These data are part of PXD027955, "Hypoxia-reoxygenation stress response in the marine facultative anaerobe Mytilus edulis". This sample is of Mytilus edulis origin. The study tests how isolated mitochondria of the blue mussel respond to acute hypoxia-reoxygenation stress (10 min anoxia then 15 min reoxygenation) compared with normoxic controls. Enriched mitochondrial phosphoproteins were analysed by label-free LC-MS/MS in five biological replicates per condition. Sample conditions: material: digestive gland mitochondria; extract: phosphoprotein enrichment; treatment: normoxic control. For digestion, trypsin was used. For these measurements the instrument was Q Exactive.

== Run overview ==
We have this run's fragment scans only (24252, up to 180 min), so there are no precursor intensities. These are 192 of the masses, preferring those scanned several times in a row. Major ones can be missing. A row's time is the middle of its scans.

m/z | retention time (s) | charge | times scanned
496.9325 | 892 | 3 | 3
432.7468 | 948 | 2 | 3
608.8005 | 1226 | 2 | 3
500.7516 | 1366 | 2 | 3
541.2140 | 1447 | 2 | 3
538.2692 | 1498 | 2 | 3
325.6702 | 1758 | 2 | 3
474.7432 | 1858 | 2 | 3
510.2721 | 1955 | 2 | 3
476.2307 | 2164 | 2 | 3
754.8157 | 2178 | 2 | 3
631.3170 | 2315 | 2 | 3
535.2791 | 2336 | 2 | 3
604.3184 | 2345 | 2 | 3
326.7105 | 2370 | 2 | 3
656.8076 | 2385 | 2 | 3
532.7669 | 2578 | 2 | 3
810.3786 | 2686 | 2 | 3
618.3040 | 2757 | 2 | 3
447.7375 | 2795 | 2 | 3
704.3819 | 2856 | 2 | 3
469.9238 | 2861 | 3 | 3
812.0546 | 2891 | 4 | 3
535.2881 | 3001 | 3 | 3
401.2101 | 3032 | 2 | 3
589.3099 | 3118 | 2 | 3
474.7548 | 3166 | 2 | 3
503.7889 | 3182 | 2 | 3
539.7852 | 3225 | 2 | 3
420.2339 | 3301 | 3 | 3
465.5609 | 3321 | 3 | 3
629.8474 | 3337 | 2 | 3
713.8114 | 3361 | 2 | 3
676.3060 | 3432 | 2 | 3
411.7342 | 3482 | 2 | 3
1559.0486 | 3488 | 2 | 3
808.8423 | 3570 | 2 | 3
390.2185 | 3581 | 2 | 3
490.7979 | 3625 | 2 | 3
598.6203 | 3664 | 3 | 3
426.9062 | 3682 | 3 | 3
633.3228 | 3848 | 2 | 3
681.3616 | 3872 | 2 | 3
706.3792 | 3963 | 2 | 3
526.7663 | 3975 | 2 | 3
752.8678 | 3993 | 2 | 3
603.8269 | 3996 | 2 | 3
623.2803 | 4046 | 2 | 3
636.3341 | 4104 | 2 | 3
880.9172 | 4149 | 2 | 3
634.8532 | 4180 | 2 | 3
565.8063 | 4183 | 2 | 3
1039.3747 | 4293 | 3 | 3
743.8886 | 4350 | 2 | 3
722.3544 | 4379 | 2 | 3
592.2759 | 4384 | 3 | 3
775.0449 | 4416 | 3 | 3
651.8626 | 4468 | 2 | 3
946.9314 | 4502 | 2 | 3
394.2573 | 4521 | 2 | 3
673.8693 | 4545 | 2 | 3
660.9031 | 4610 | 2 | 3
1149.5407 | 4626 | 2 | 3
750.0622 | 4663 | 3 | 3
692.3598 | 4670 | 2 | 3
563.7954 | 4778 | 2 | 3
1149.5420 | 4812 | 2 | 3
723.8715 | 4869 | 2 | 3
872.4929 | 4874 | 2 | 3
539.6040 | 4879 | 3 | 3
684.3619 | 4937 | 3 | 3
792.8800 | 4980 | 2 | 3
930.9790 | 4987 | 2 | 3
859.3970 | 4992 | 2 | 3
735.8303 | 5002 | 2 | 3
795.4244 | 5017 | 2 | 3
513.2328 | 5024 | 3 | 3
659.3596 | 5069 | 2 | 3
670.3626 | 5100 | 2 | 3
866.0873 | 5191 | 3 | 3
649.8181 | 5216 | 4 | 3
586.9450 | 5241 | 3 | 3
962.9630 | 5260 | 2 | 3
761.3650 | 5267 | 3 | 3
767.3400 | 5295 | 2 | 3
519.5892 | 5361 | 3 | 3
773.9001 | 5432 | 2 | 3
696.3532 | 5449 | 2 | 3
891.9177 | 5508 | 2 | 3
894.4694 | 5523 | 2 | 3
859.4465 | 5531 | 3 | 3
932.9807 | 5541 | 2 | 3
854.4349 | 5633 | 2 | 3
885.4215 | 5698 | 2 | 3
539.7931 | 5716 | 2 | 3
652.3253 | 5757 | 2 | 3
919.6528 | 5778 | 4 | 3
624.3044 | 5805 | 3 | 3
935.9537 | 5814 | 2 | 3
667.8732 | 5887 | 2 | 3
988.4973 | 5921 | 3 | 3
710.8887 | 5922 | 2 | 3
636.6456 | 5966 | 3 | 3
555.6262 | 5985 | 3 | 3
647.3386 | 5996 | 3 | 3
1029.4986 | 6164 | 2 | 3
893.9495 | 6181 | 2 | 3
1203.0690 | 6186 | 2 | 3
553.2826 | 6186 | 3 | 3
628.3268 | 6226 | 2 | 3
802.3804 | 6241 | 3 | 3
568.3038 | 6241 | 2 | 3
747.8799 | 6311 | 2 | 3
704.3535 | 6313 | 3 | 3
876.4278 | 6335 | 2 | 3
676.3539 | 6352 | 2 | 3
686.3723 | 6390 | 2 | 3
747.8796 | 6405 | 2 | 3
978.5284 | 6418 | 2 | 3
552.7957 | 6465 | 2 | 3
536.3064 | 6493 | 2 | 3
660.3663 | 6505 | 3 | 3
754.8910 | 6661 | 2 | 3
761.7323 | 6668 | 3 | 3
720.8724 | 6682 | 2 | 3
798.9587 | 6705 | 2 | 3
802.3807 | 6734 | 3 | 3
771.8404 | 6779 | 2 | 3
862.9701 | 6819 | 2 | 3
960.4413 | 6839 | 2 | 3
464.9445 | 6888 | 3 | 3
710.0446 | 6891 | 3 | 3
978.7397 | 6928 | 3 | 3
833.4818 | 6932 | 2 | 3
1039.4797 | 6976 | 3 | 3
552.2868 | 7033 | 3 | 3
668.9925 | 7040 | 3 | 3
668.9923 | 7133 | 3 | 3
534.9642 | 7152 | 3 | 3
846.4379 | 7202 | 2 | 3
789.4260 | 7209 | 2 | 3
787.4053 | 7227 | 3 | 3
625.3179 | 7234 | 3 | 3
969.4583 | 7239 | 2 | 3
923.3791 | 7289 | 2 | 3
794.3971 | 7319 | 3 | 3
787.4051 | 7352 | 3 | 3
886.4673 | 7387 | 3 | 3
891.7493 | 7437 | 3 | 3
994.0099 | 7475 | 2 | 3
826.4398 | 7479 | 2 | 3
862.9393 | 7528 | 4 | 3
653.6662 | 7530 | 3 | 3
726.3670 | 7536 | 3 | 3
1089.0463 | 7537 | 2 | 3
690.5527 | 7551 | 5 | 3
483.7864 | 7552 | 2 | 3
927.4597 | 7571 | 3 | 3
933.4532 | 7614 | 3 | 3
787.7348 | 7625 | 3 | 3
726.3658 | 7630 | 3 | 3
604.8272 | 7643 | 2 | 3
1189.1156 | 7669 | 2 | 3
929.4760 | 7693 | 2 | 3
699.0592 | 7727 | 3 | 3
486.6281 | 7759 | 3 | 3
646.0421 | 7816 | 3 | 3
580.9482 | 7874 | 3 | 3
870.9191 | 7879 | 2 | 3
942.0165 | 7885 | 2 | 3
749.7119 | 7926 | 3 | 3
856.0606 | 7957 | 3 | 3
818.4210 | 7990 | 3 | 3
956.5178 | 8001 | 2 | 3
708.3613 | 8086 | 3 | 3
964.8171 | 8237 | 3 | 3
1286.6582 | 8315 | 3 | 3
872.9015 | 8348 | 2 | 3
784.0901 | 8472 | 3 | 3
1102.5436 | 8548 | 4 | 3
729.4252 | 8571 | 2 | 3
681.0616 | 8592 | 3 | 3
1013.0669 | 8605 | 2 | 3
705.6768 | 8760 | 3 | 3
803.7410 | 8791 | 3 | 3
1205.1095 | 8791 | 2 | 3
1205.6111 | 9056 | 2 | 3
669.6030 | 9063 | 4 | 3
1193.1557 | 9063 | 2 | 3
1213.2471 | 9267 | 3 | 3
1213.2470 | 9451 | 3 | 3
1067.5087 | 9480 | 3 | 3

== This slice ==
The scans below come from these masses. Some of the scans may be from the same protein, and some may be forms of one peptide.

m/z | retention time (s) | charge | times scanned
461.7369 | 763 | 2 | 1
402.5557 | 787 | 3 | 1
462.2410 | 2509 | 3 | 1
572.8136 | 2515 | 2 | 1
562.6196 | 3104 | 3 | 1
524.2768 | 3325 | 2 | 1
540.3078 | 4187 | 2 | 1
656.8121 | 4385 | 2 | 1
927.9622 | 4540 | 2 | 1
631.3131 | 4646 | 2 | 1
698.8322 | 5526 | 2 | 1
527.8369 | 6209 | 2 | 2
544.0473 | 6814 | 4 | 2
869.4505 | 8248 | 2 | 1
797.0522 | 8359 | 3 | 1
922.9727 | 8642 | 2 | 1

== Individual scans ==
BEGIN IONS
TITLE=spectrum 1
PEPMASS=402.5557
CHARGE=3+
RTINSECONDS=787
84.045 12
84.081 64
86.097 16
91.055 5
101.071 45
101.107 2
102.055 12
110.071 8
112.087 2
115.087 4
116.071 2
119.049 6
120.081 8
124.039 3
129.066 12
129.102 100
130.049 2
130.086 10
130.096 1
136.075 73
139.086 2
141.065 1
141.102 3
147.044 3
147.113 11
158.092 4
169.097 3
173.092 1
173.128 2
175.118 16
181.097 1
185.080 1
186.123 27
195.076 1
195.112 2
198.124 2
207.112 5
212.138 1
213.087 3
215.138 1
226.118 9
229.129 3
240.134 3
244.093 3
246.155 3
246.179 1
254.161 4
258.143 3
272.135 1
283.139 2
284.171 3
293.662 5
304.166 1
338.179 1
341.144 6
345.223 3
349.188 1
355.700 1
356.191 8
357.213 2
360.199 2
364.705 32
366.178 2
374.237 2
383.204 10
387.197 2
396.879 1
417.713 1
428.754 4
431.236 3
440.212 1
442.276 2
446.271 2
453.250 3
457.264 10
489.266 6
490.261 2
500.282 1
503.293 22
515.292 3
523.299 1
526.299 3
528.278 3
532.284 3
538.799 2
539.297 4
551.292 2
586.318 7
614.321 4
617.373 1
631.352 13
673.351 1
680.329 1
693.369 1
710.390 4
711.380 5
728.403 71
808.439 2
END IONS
Best hit: KKFESPDQVK
Confidence in the match: very strong
Next best: none close
Matched peaks:
129.102 → b2²⁺
84.081 → K-NH3 immonium
101.071 → Q immonium
84.045 → E-H2O immonium
102.055 → E immonium
147.113 → y1
130.086 → y1-NH3
120.081 → F immonium
586.318 → y5
489.266 → y4
341.144 → internal PDQ
293.662 → y5²⁺
515.292 → b4-H2O
357.213 → y3-NH3
374.237 → y3
101.107 → a1
246.179 → y2
396.879 → precursor-NH3³⁺
440.212 → internal PDQV
673.351 → y6
Apparently also in the isolation window: GAYGKPQGTVAR, charge 3, m/z 402.22; its peaks: b2 129.066, y1 175.118, y2 246.155, y3 345.223, y4 446.271, y5 503.293, y6 631.352, y7 728.403

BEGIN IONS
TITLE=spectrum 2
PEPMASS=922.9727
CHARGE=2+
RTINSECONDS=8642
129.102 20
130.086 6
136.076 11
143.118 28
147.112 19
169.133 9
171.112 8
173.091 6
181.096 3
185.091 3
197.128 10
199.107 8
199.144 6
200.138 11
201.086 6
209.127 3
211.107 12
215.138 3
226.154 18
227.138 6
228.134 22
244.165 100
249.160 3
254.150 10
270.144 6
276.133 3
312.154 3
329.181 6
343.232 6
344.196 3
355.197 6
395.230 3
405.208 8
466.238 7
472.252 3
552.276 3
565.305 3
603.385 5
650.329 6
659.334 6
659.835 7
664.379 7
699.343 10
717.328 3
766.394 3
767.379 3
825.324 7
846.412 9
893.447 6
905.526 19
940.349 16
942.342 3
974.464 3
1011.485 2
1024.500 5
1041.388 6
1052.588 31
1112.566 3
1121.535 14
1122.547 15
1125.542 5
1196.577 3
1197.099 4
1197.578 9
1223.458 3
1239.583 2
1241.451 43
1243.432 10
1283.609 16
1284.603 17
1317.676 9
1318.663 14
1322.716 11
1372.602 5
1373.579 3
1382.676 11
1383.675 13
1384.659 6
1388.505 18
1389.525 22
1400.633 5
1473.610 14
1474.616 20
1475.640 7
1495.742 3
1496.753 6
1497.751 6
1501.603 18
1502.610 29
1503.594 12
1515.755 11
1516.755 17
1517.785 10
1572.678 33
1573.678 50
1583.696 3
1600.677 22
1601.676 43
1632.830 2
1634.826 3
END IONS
Best hit: NLTPTPVFQFFFSNGK with an M+1 precursor
Confidence in the match: strong
Next best: none close
Matched peaks:
228.134 → b2
129.102 → y1-H2O
147.112 → y1
1516.755 → y13 iso1
1122.547 → y9 iso1
1121.535 → y9
211.107 → b2-NH3
1515.755 → y13
200.138 → a2
699.343 → y6
846.412 → y7
405.208 → y4
659.835 → y11²⁺ iso1
659.334 → y11²⁺
650.329 → y11-H2O²⁺
329.181 → b3
130.086 → y1-NH3
1497.751 → y13-H2O
552.276 → y5
312.154 → b3-NH3
974.464 → y8

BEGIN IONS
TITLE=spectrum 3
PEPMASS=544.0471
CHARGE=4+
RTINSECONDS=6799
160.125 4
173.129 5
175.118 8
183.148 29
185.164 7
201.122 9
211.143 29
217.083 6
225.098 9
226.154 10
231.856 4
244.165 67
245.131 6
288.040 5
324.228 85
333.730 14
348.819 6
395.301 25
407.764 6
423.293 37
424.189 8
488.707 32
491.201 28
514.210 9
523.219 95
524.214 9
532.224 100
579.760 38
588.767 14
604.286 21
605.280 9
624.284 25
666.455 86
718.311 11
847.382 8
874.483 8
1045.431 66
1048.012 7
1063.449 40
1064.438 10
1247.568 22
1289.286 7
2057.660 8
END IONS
Best hit: SHEHINEESLALFPLLVPK
Confidence in the match: very strong
Next best: none close
Matched peaks:
532.224 → b9²⁺
523.219 → b9-H2O²⁺
666.455 → y6
324.228 → internal PLL
244.165 → y2
1045.431 → b9-H2O
1063.449 → b9
579.760 → b10-H2O²⁺
488.707 → b8²⁺
211.143 → internal PL
183.148 → internal PL-CO
491.201 → b4
624.284 → b11²⁺
1247.568 → b11
604.286 → b5
588.767 → b10²⁺
333.730 → y6²⁺
226.154 → y2-H2O
201.122 → internal SL
225.098 → b2
424.189 → b7²⁺
847.382 → b7
217.083 → internal ES
245.131 → internal FP
173.129 → internal SL-CO

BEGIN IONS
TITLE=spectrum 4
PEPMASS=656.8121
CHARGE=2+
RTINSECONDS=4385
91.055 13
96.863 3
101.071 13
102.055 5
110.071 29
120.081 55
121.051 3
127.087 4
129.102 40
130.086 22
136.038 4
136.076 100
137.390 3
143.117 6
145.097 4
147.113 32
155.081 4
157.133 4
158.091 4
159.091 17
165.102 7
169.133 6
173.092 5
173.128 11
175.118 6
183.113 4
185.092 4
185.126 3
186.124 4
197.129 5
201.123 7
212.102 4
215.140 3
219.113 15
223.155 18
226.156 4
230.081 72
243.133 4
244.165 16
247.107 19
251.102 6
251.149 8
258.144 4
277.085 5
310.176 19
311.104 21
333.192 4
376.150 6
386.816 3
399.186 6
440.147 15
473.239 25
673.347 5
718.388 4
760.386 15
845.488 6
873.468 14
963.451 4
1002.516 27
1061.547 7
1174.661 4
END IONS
Best hit: YM[Oxidation]ELSSIYYK
Confidence in the match: very strong
Next best: none close
Matched peaks:
136.076 → Y immonium
129.102 → y1-H2O
147.113 → y1
1002.516 → y8
473.239 → y3
130.086 → y1-NH3
311.104 → b2
247.107 → b2-CH4SO
310.176 → y2
440.147 → b3
760.386 → y6
873.468 → y7
376.150 → b3-CH4SO
102.055 → E immonium

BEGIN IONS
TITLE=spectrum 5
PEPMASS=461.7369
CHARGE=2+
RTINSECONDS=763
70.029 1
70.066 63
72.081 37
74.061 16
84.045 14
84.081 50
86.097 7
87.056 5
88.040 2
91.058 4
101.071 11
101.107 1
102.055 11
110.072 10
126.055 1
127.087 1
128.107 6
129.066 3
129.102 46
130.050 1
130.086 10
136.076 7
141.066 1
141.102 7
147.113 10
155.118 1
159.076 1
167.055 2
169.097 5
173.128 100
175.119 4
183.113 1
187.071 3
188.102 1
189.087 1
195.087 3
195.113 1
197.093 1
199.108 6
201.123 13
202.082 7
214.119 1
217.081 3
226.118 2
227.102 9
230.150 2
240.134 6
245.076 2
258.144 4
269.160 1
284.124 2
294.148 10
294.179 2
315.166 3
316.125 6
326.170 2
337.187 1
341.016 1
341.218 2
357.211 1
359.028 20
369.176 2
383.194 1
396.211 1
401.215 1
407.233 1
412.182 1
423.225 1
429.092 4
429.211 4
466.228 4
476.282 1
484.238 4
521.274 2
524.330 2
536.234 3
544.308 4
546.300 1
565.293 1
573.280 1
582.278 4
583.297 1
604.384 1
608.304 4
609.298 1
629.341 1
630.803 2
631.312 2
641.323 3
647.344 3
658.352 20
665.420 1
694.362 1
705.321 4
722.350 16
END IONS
Best hit: TVNSNIM[Oxidation]K
Confidence in the match: very strong
Next best: none close
Matched peaks:
173.128 → a2
84.081 → K-NH3 immonium
129.102 → y1-H2O
72.081 → V immonium
658.352 → y6-CH4SO
74.061 → a1
722.350 → y6
201.123 → b2
147.113 → y1
130.086 → y1-NH3
294.148 → y2
86.097 → L/I immonium
316.125 → internal NSN
87.056 → N immonium
429.211 → internal NSNI
608.304 → y5
544.308 → y5-CH4SO
705.321 → y6-NH3
315.166 → b3
521.274 → y4
230.150 → y2-CH4SO
407.233 → y3
183.113 → b2-H2O
101.107 → K immonium

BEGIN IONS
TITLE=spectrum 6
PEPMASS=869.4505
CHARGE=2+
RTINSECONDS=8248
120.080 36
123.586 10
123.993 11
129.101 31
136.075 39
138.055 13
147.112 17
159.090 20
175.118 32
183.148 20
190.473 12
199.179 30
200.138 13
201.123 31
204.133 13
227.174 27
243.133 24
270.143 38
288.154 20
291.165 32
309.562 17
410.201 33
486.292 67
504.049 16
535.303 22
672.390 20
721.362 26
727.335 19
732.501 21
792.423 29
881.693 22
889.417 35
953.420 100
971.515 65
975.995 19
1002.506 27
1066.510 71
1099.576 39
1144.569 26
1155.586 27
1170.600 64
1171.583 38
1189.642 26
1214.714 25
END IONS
Best hit: SSLLSAILGEM[Oxidation]DTISGK
Confidence in the match: strong
Next best: none close
Matched peaks:
953.420 → y9
1066.510 → y10
270.143 → b3-H2O
889.417 → y9-CH4SO
291.165 → y3
129.101 → y1-H2O
1002.506 → y10-CH4SO
288.154 → b3
672.390 → b7
147.112 → y1
204.133 → y2

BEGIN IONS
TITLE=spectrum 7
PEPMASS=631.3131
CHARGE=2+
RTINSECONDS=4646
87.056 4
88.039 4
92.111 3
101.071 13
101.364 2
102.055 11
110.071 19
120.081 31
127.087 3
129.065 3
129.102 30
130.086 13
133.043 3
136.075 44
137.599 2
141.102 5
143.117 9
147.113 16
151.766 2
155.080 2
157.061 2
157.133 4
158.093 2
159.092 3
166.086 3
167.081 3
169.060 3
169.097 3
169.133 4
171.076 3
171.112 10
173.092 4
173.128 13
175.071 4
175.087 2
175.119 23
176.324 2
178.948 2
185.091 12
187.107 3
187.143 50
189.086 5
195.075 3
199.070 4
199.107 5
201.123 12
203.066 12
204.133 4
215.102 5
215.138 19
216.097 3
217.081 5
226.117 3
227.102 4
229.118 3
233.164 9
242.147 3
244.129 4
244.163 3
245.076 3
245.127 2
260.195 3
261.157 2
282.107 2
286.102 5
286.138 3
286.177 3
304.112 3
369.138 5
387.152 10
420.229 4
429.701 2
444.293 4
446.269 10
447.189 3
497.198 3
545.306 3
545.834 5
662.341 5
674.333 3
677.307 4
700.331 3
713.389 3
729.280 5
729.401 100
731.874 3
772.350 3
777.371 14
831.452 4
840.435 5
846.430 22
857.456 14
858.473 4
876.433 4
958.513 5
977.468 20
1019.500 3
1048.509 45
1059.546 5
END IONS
Best hit: SDTTQPWSALR
Confidence in the match: very strong
Next best: none close
Matched peaks:
729.401 → y6
175.119 → y1
857.456 → y7
101.071 → Q immonium
203.066 → b2
387.152 → b4-H2O
446.269 → y4
286.102 → b3-H2O
840.435 → y7-NH3
1059.546 → y9
958.513 → y8
175.071 → a2
88.039 → D immonium
420.229 → y7-H2O²⁺
304.112 → b3
159.092 → W immonium
158.093 → y1-NH3

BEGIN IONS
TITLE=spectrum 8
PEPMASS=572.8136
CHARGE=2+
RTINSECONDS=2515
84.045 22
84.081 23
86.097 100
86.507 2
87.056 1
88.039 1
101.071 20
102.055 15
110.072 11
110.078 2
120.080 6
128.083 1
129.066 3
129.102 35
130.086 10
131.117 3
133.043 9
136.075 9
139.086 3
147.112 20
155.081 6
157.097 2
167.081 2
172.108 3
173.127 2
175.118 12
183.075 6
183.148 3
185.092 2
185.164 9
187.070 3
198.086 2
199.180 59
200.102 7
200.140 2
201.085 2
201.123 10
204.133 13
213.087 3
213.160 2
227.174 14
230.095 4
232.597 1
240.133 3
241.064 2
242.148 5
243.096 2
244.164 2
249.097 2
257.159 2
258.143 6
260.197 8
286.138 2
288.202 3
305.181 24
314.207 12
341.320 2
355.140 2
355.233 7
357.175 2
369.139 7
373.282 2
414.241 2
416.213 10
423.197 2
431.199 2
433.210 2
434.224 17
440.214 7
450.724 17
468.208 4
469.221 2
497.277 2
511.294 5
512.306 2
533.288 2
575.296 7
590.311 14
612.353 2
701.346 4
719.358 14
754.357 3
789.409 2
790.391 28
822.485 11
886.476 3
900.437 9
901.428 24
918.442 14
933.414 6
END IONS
Best hit: LIQAEGVETGK
Confidence in the match: very strong
Next best: none close
Matched peaks:
86.097 → L/I immonium
199.180 → a2
129.102 → y1-H2O
790.391 → y8
305.181 → y3
901.428 → y9-NH3
84.081 → K-NH3 immonium
84.045 → E-H2O immonium
101.071 → Q immonium
147.112 → y1
450.724 → y9-H2O²⁺
434.224 → y4
102.055 → E immonium
590.311 → y6
918.442 → y9
719.358 → y7
227.174 → b2
204.133 → y2
416.213 → y4-H2O
130.086 → y1-NH3
900.437 → y9-H2O
355.233 → b3
200.102 → internal QA
183.075 → internal AE-H2O
258.143 → y5-H2O²⁺
242.148 → internal IQ
701.346 → y7-H2O
172.108 → internal QA-CO
187.070 → internal EG
357.175 → internal AEGV
201.085 → internal AE
533.288 → y5
157.097 → internal GV
286.138 → internal EGV

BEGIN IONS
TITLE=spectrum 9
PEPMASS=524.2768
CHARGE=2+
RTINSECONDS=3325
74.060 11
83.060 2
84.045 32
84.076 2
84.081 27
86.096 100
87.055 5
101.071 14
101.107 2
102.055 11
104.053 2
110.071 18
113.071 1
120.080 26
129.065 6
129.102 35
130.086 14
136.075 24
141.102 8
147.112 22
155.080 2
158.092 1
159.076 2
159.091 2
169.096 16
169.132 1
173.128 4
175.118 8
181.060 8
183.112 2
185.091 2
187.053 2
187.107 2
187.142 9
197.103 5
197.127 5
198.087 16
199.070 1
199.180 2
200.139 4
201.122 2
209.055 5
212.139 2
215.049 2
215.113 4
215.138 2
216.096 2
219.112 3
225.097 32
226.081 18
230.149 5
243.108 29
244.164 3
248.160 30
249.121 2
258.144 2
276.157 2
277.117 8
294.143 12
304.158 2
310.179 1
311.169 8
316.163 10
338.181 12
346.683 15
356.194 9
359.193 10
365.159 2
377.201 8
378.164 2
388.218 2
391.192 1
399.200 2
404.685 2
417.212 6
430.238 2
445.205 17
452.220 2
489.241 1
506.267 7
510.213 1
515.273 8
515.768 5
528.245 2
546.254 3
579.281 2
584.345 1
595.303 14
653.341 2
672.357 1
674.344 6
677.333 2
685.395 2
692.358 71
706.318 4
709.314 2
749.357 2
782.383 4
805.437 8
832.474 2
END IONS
Best hit: QNIPAFETK
Confidence in the match: very strong
Next best: none close
Matched peaks:
86.096 → L/I immonium
692.358 → y6
129.102 → y1-H2O
225.097 → b2-H2O
84.045 → E-H2O immonium
248.160 → y2
243.108 → b2
84.081 → K-NH3 immonium
120.080 → F immonium
147.112 → y1
226.081 → b2-NH3
445.205 → internal PAFE
169.096 → internal PA
346.683 → y6²⁺
101.071 → a1
595.303 → y5
130.086 → y1-NH3
338.181 → b3-H2O
102.055 → E immonium
74.060 → T immonium
316.163 → internal PAF
359.193 → y3-H2O
356.194 → b3
515.273 → precursor-H2O²⁺
141.102 → internal PA-CO
277.117 → internal FE
377.201 → y3
805.437 → y7
506.267 → b5-H2O
674.344 → y6-H2O
230.149 → y2-H2O
87.055 → N immonium
782.383 → b7-H2O
215.113 → a2
219.112 → internal AF
546.254 → internal PAFET
653.341 → b6-H2O
378.164 → internal FET
249.121 → internal FE-CO
101.107 → K immonium

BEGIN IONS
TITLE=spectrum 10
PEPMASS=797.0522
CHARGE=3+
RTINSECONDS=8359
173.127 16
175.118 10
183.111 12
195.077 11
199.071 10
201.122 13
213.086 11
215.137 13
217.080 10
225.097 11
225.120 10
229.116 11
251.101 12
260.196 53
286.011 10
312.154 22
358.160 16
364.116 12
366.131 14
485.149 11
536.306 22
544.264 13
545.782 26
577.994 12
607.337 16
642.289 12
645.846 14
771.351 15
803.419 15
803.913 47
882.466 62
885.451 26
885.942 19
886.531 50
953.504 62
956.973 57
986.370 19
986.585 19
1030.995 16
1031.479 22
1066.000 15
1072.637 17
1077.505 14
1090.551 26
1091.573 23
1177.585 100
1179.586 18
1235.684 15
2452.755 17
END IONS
Best hit: ISEM[Oxidation]GSYSDLISHAGAFAEFLK
Confidence in the match: very strong
Next best: none close
Matched peaks:
1177.585 → y11
953.504 → y9
882.466 → y8
956.973 → y18²⁺
260.196 → y2
545.782 → y10²⁺
1090.551 → y10
536.306 → y4
312.154 → b3-H2O
986.370 → b9
173.127 → a2
607.337 → y5
803.419 → y15²⁺
645.846 → y12²⁺
201.122 → b2
183.111 → b2-H2O
251.101 → internal SY
364.116 → internal SEM[Oxidation]
225.097 → internal SH
229.116 → internal DL
217.080 → internal SE
199.071 → internal SE-H2O

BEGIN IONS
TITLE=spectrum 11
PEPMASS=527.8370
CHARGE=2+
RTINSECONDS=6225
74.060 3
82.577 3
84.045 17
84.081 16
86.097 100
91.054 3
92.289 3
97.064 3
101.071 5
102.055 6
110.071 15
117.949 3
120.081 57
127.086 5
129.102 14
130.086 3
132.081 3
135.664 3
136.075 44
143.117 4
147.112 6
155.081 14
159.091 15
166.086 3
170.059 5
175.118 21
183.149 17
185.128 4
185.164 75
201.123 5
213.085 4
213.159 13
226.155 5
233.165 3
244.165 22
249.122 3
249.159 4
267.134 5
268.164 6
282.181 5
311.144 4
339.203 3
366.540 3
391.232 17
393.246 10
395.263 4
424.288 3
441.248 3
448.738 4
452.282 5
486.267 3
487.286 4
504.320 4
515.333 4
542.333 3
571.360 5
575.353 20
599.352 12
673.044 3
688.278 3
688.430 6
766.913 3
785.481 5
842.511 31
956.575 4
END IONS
Best hit: VLGPIALFPK
Confidence in the match: very strong
Next best: none close
Matched peaks:
86.097 → L/I immonium
185.164 → a2
120.081 → F immonium
842.511 → y8
244.165 → y2
575.353 → y5
391.232 → y3
84.081 → K-NH3 immonium
129.102 → y1-H2O
155.081 → internal GP
213.159 → b2
393.246 → y7²⁺
147.112 → y1
688.430 → y6
268.164 → internal LGP
127.086 → internal GP-CO
785.481 → y7
282.181 → internal PIA
226.155 → y2-H2O
504.320 → y4
395.263 → internal PIAL
487.286 → y4-NH3
185.128 → internal IA
339.203 → internal GPIA
130.086 → y1-NH3
542.333 → internal PIALF

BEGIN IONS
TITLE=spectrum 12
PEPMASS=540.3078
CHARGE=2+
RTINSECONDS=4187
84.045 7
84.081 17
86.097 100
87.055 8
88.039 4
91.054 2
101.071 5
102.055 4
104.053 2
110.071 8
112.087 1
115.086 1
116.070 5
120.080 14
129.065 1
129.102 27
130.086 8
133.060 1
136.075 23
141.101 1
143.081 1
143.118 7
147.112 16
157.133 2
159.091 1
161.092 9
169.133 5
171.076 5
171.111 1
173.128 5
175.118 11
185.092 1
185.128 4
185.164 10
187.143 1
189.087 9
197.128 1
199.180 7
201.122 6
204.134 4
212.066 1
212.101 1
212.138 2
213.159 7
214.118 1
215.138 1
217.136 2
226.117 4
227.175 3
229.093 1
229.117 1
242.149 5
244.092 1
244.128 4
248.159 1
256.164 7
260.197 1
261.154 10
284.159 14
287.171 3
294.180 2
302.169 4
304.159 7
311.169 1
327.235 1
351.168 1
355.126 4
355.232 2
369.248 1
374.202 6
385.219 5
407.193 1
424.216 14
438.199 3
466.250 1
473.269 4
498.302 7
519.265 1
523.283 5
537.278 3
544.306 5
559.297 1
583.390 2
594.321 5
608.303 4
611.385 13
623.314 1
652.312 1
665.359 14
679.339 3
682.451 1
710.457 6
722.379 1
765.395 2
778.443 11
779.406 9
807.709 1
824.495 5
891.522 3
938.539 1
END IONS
Best hit: TSIIAAVYNK
Confidence in the match: very strong
Next best: none close
Matched peaks:
86.097 → L/I immonium
129.102 → y1-H2O
136.075 → Y immonium
84.081 → K-NH3 immonium
147.112 → y1
665.359 → y6
424.216 → y3
284.159 → b3-H2O
778.443 → y7
261.154 → y2
161.092 → a2
189.087 → b2
130.086 → y1-NH3
87.055 → N immonium
143.118 → internal AV-CO
256.164 → internal IAA
199.180 → internal II-CO
201.122 → internal SI
171.076 → b2-H2O
242.149 → internal AAV
173.128 → internal SI-CO
523.283 → y4
594.321 → y5
244.128 → y2-NH3
302.169 → b3
185.128 → internal IA
891.522 → y8
227.175 → internal II
157.133 → internal IA-CO
355.232 → internal IAAV
143.081 → internal AA
171.111 → internal AV
369.248 → internal IIAA
115.086 → internal AA-CO
407.193 → y3-NH3

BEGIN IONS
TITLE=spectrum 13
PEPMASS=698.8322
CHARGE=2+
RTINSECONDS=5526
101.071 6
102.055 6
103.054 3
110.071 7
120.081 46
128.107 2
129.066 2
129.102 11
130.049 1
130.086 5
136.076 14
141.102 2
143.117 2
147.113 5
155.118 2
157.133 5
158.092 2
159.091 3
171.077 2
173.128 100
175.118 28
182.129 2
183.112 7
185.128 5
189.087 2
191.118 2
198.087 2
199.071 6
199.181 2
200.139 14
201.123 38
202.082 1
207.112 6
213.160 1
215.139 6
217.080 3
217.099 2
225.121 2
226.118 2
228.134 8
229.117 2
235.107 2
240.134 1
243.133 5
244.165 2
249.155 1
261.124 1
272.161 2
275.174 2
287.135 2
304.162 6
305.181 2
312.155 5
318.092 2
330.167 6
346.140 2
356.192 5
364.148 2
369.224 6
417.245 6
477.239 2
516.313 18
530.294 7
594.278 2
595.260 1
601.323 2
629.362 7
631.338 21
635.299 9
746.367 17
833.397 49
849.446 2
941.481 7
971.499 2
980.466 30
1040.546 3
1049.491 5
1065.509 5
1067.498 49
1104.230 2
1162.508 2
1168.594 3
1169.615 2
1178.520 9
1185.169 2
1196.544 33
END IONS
Best hit: SLESFSDDVIER
Confidence in the match: very strong
Next best: none close
Matched peaks:
173.128 → a2
833.397 → y7
1067.498 → y9
120.081 → F immonium
201.123 → b2
1196.544 → y10
980.466 → y8
175.118 → y1
631.338 → y5
516.313 → y4
746.367 → y6
1178.520 → y10-H2O
183.112 → b2-H2O
102.055 → E immonium
304.162 → y2
417.245 → y3
199.071 → internal ES-H2O
207.112 → internal SF-CO
330.167 → b3
215.139 → internal LE-CO
243.133 → internal LE
1049.491 → y9-H2O
312.155 → b3-H2O
217.080 → internal ES
318.092 → internal SDD
346.140 → internal ESF-H2O
235.107 → internal SF
189.087 → internal ES-CO
217.099 → internal SF-H2O
158.092 → y1-NH3
225.121 → internal LE-H2O
364.148 → internal ESF
287.135 → y2-NH3
213.160 → internal VI

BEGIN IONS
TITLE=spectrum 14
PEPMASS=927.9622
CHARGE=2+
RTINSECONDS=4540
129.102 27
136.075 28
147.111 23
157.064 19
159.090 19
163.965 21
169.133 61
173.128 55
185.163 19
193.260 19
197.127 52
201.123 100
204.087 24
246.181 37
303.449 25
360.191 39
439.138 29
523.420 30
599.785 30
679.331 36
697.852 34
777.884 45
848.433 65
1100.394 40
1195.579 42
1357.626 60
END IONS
Best hit: SLTPVYAM[Oxidation]QGITESDVK
Confidence in the match: strong
Next best: none close
Matched peaks:
201.123 → b2
848.433 → y8
169.133 → internal PV-CO
1357.626 → y12
173.128 → a2
197.127 → internal PV
360.191 → internal PVY
246.181 → y2
136.075 → Y immonium
129.102 → y1-H2O
147.111 → y1

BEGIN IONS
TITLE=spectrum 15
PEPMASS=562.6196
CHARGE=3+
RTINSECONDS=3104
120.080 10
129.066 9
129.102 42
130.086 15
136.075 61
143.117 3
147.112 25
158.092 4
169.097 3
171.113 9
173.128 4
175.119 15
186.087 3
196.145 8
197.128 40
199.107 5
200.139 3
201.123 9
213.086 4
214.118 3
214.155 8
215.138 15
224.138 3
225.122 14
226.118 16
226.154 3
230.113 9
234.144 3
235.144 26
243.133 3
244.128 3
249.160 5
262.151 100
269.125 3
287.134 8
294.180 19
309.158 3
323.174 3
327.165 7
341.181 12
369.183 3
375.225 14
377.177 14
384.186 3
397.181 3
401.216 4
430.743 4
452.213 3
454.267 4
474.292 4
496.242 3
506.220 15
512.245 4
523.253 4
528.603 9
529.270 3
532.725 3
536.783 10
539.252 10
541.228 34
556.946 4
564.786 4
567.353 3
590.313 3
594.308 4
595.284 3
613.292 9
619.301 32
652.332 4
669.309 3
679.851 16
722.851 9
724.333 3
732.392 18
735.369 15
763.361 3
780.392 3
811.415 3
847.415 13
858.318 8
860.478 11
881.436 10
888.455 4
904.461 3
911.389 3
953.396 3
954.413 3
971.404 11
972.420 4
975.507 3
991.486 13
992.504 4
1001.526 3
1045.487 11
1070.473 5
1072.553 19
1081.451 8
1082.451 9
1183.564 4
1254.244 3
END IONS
Best hit: QLGGTTHSDSDIVIDK
Confidence in the match: strong
Next best: none close
Matched peaks:
129.102 → y1-H2O
541.228 → b11-H2O²⁺
147.112 → y1
130.086 → y1-NH3
375.225 → y3
225.122 → b2-NH3
991.486 → y9
1082.451 → b11-NH3
722.851 → y14²⁺
214.155 → a2
1081.451 → b11-H2O
564.786 → y10²⁺
556.946 → precursor-NH3³⁺
474.292 → y4
244.128 → y2-H2O
496.242 → y9²⁺
904.461 → y8
224.138 → b2-H2O

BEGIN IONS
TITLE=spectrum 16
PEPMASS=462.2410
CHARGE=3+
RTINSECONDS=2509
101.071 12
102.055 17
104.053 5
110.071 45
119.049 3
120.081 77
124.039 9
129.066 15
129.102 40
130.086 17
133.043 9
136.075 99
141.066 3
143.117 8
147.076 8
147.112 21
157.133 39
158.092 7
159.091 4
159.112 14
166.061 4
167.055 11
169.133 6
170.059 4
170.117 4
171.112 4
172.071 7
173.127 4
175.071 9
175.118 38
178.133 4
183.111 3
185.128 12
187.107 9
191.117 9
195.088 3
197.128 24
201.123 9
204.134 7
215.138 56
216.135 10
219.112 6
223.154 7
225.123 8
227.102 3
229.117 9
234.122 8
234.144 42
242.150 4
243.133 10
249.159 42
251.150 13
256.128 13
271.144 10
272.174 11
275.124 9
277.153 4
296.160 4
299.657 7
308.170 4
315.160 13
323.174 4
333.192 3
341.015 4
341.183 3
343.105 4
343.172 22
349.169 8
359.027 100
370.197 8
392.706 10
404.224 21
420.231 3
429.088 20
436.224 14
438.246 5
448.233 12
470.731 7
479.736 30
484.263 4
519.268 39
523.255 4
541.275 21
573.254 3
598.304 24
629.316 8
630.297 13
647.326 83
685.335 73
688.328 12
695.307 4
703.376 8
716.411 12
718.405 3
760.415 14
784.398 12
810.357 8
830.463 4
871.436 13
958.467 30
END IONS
Best hit: EIAISSVSGHGTAR
Confidence in the match: strong
Next best: none close
Matched peaks:
685.335 → y7
215.138 → a2
110.071 → H immonium
175.118 → y1
958.467 → y10
479.736 → y10²⁺
598.304 → y6
343.172 → y7²⁺
404.224 → y4
102.055 → a1
436.224 → y9²⁺
871.436 → y9
784.398 → y8
392.706 → y8²⁺
271.144 → y5²⁺
243.133 → b2
225.123 → b2-H2O
158.092 → y1-NH3
299.657 → y6²⁺
470.731 → y10-H2O²⁺
296.160 → b3-H2O

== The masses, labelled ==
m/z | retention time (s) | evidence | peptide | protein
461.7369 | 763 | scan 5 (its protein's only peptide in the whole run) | TVNSNIM[Oxidation]K | Uncharacterized protein (A0A8S3V8P7) (rests on one peptide)
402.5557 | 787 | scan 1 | KKFESPDQVK | MYO16 (A0A8S3RGF5)
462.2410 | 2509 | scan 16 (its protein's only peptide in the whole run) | EIAISSVSGHGTAR | Beta-lactamase-related domain-containing protein (A0A8S3Q8Y1) (rests on one peptide)
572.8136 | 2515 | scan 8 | LIQAEGVETGK | ABCC3 (A0A8S3PTP3)
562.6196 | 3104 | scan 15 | QLGGTTHSDSDIVIDK | NADH dehydrogenase [ubiquinone] 1 alpha subcomplex assembly factor 3 (A0A8S3T0F1)
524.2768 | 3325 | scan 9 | QNIPAFETK | MYO16 (A0A8S3RGF5)
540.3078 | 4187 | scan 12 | TSIIAAVYNK | ABCC3 (A0A8S3PTP3)
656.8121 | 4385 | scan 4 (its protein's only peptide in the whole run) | YM[Oxidation]ELSSIYYK | Tetraspanin (A0A8S3TWM4) (rests on one peptide)
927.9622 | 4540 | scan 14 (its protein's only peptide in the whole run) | SLTPVYAM[Oxidation]QGITESDVK | CTNND2 (A0A8S3QY90) (rests on one peptide)
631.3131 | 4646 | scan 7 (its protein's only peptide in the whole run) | SDTTQPWSALR | Purple acid phosphatase (A0A8S3TMW7) (rests on one peptide)
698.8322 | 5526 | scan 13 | SLESFSDDVIER | Uncharacterized protein (A0A8S3T4K1)
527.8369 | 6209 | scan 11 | VLGPIALFPK | NADH dehydrogenase [ubiquinone] 1 alpha subcomplex assembly factor 3 (A0A8S3T0F1)
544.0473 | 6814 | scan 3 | SHEHINEESLALFPLLVPK | NADH dehydrogenase [ubiquinone] 1 alpha subcomplex assembly factor 3 (A0A8S3T0F1)
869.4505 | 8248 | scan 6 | SSLLSAILGEM[Oxidation]DTISGK | ABCC3 (A0A8S3PTP3)
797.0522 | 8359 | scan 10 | ISEM[Oxidation]GSYSDLISHAGAFAEFLK | ABCC3 (A0A8S3PTP3)
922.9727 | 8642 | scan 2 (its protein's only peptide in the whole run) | NLTPTPVFQFFFSNGK with an M+1 precursor | Small ribosomal subunit protein mS25 (A0A8S3SXW2) (rests on one peptide)

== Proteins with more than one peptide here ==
- Scans 1 and 9: 2 peptides of MYO16 (MEDL_20256, A0A8S3RGF5). These scans cover residues 1912-1921 and 1956-1964 of its 2079 residues.
- Scans 3, 11 and 15: 3 peptides of NADH dehydrogenase [ubiquinone] 1 alpha subcomplex assembly factor 3 (MEDL_40076, A0A8S3T0F1). These scans cover residues 66-75, 84-102 and 204-219 of its 265 residues.
- Scans 6, 8, 10 and 12: 4 peptides of ABCC3 (MEDL_1952, A0A8S3PTP3). These scans cover residues 336-345, 620-636, 781-802 and 915-925 of its 941 residues.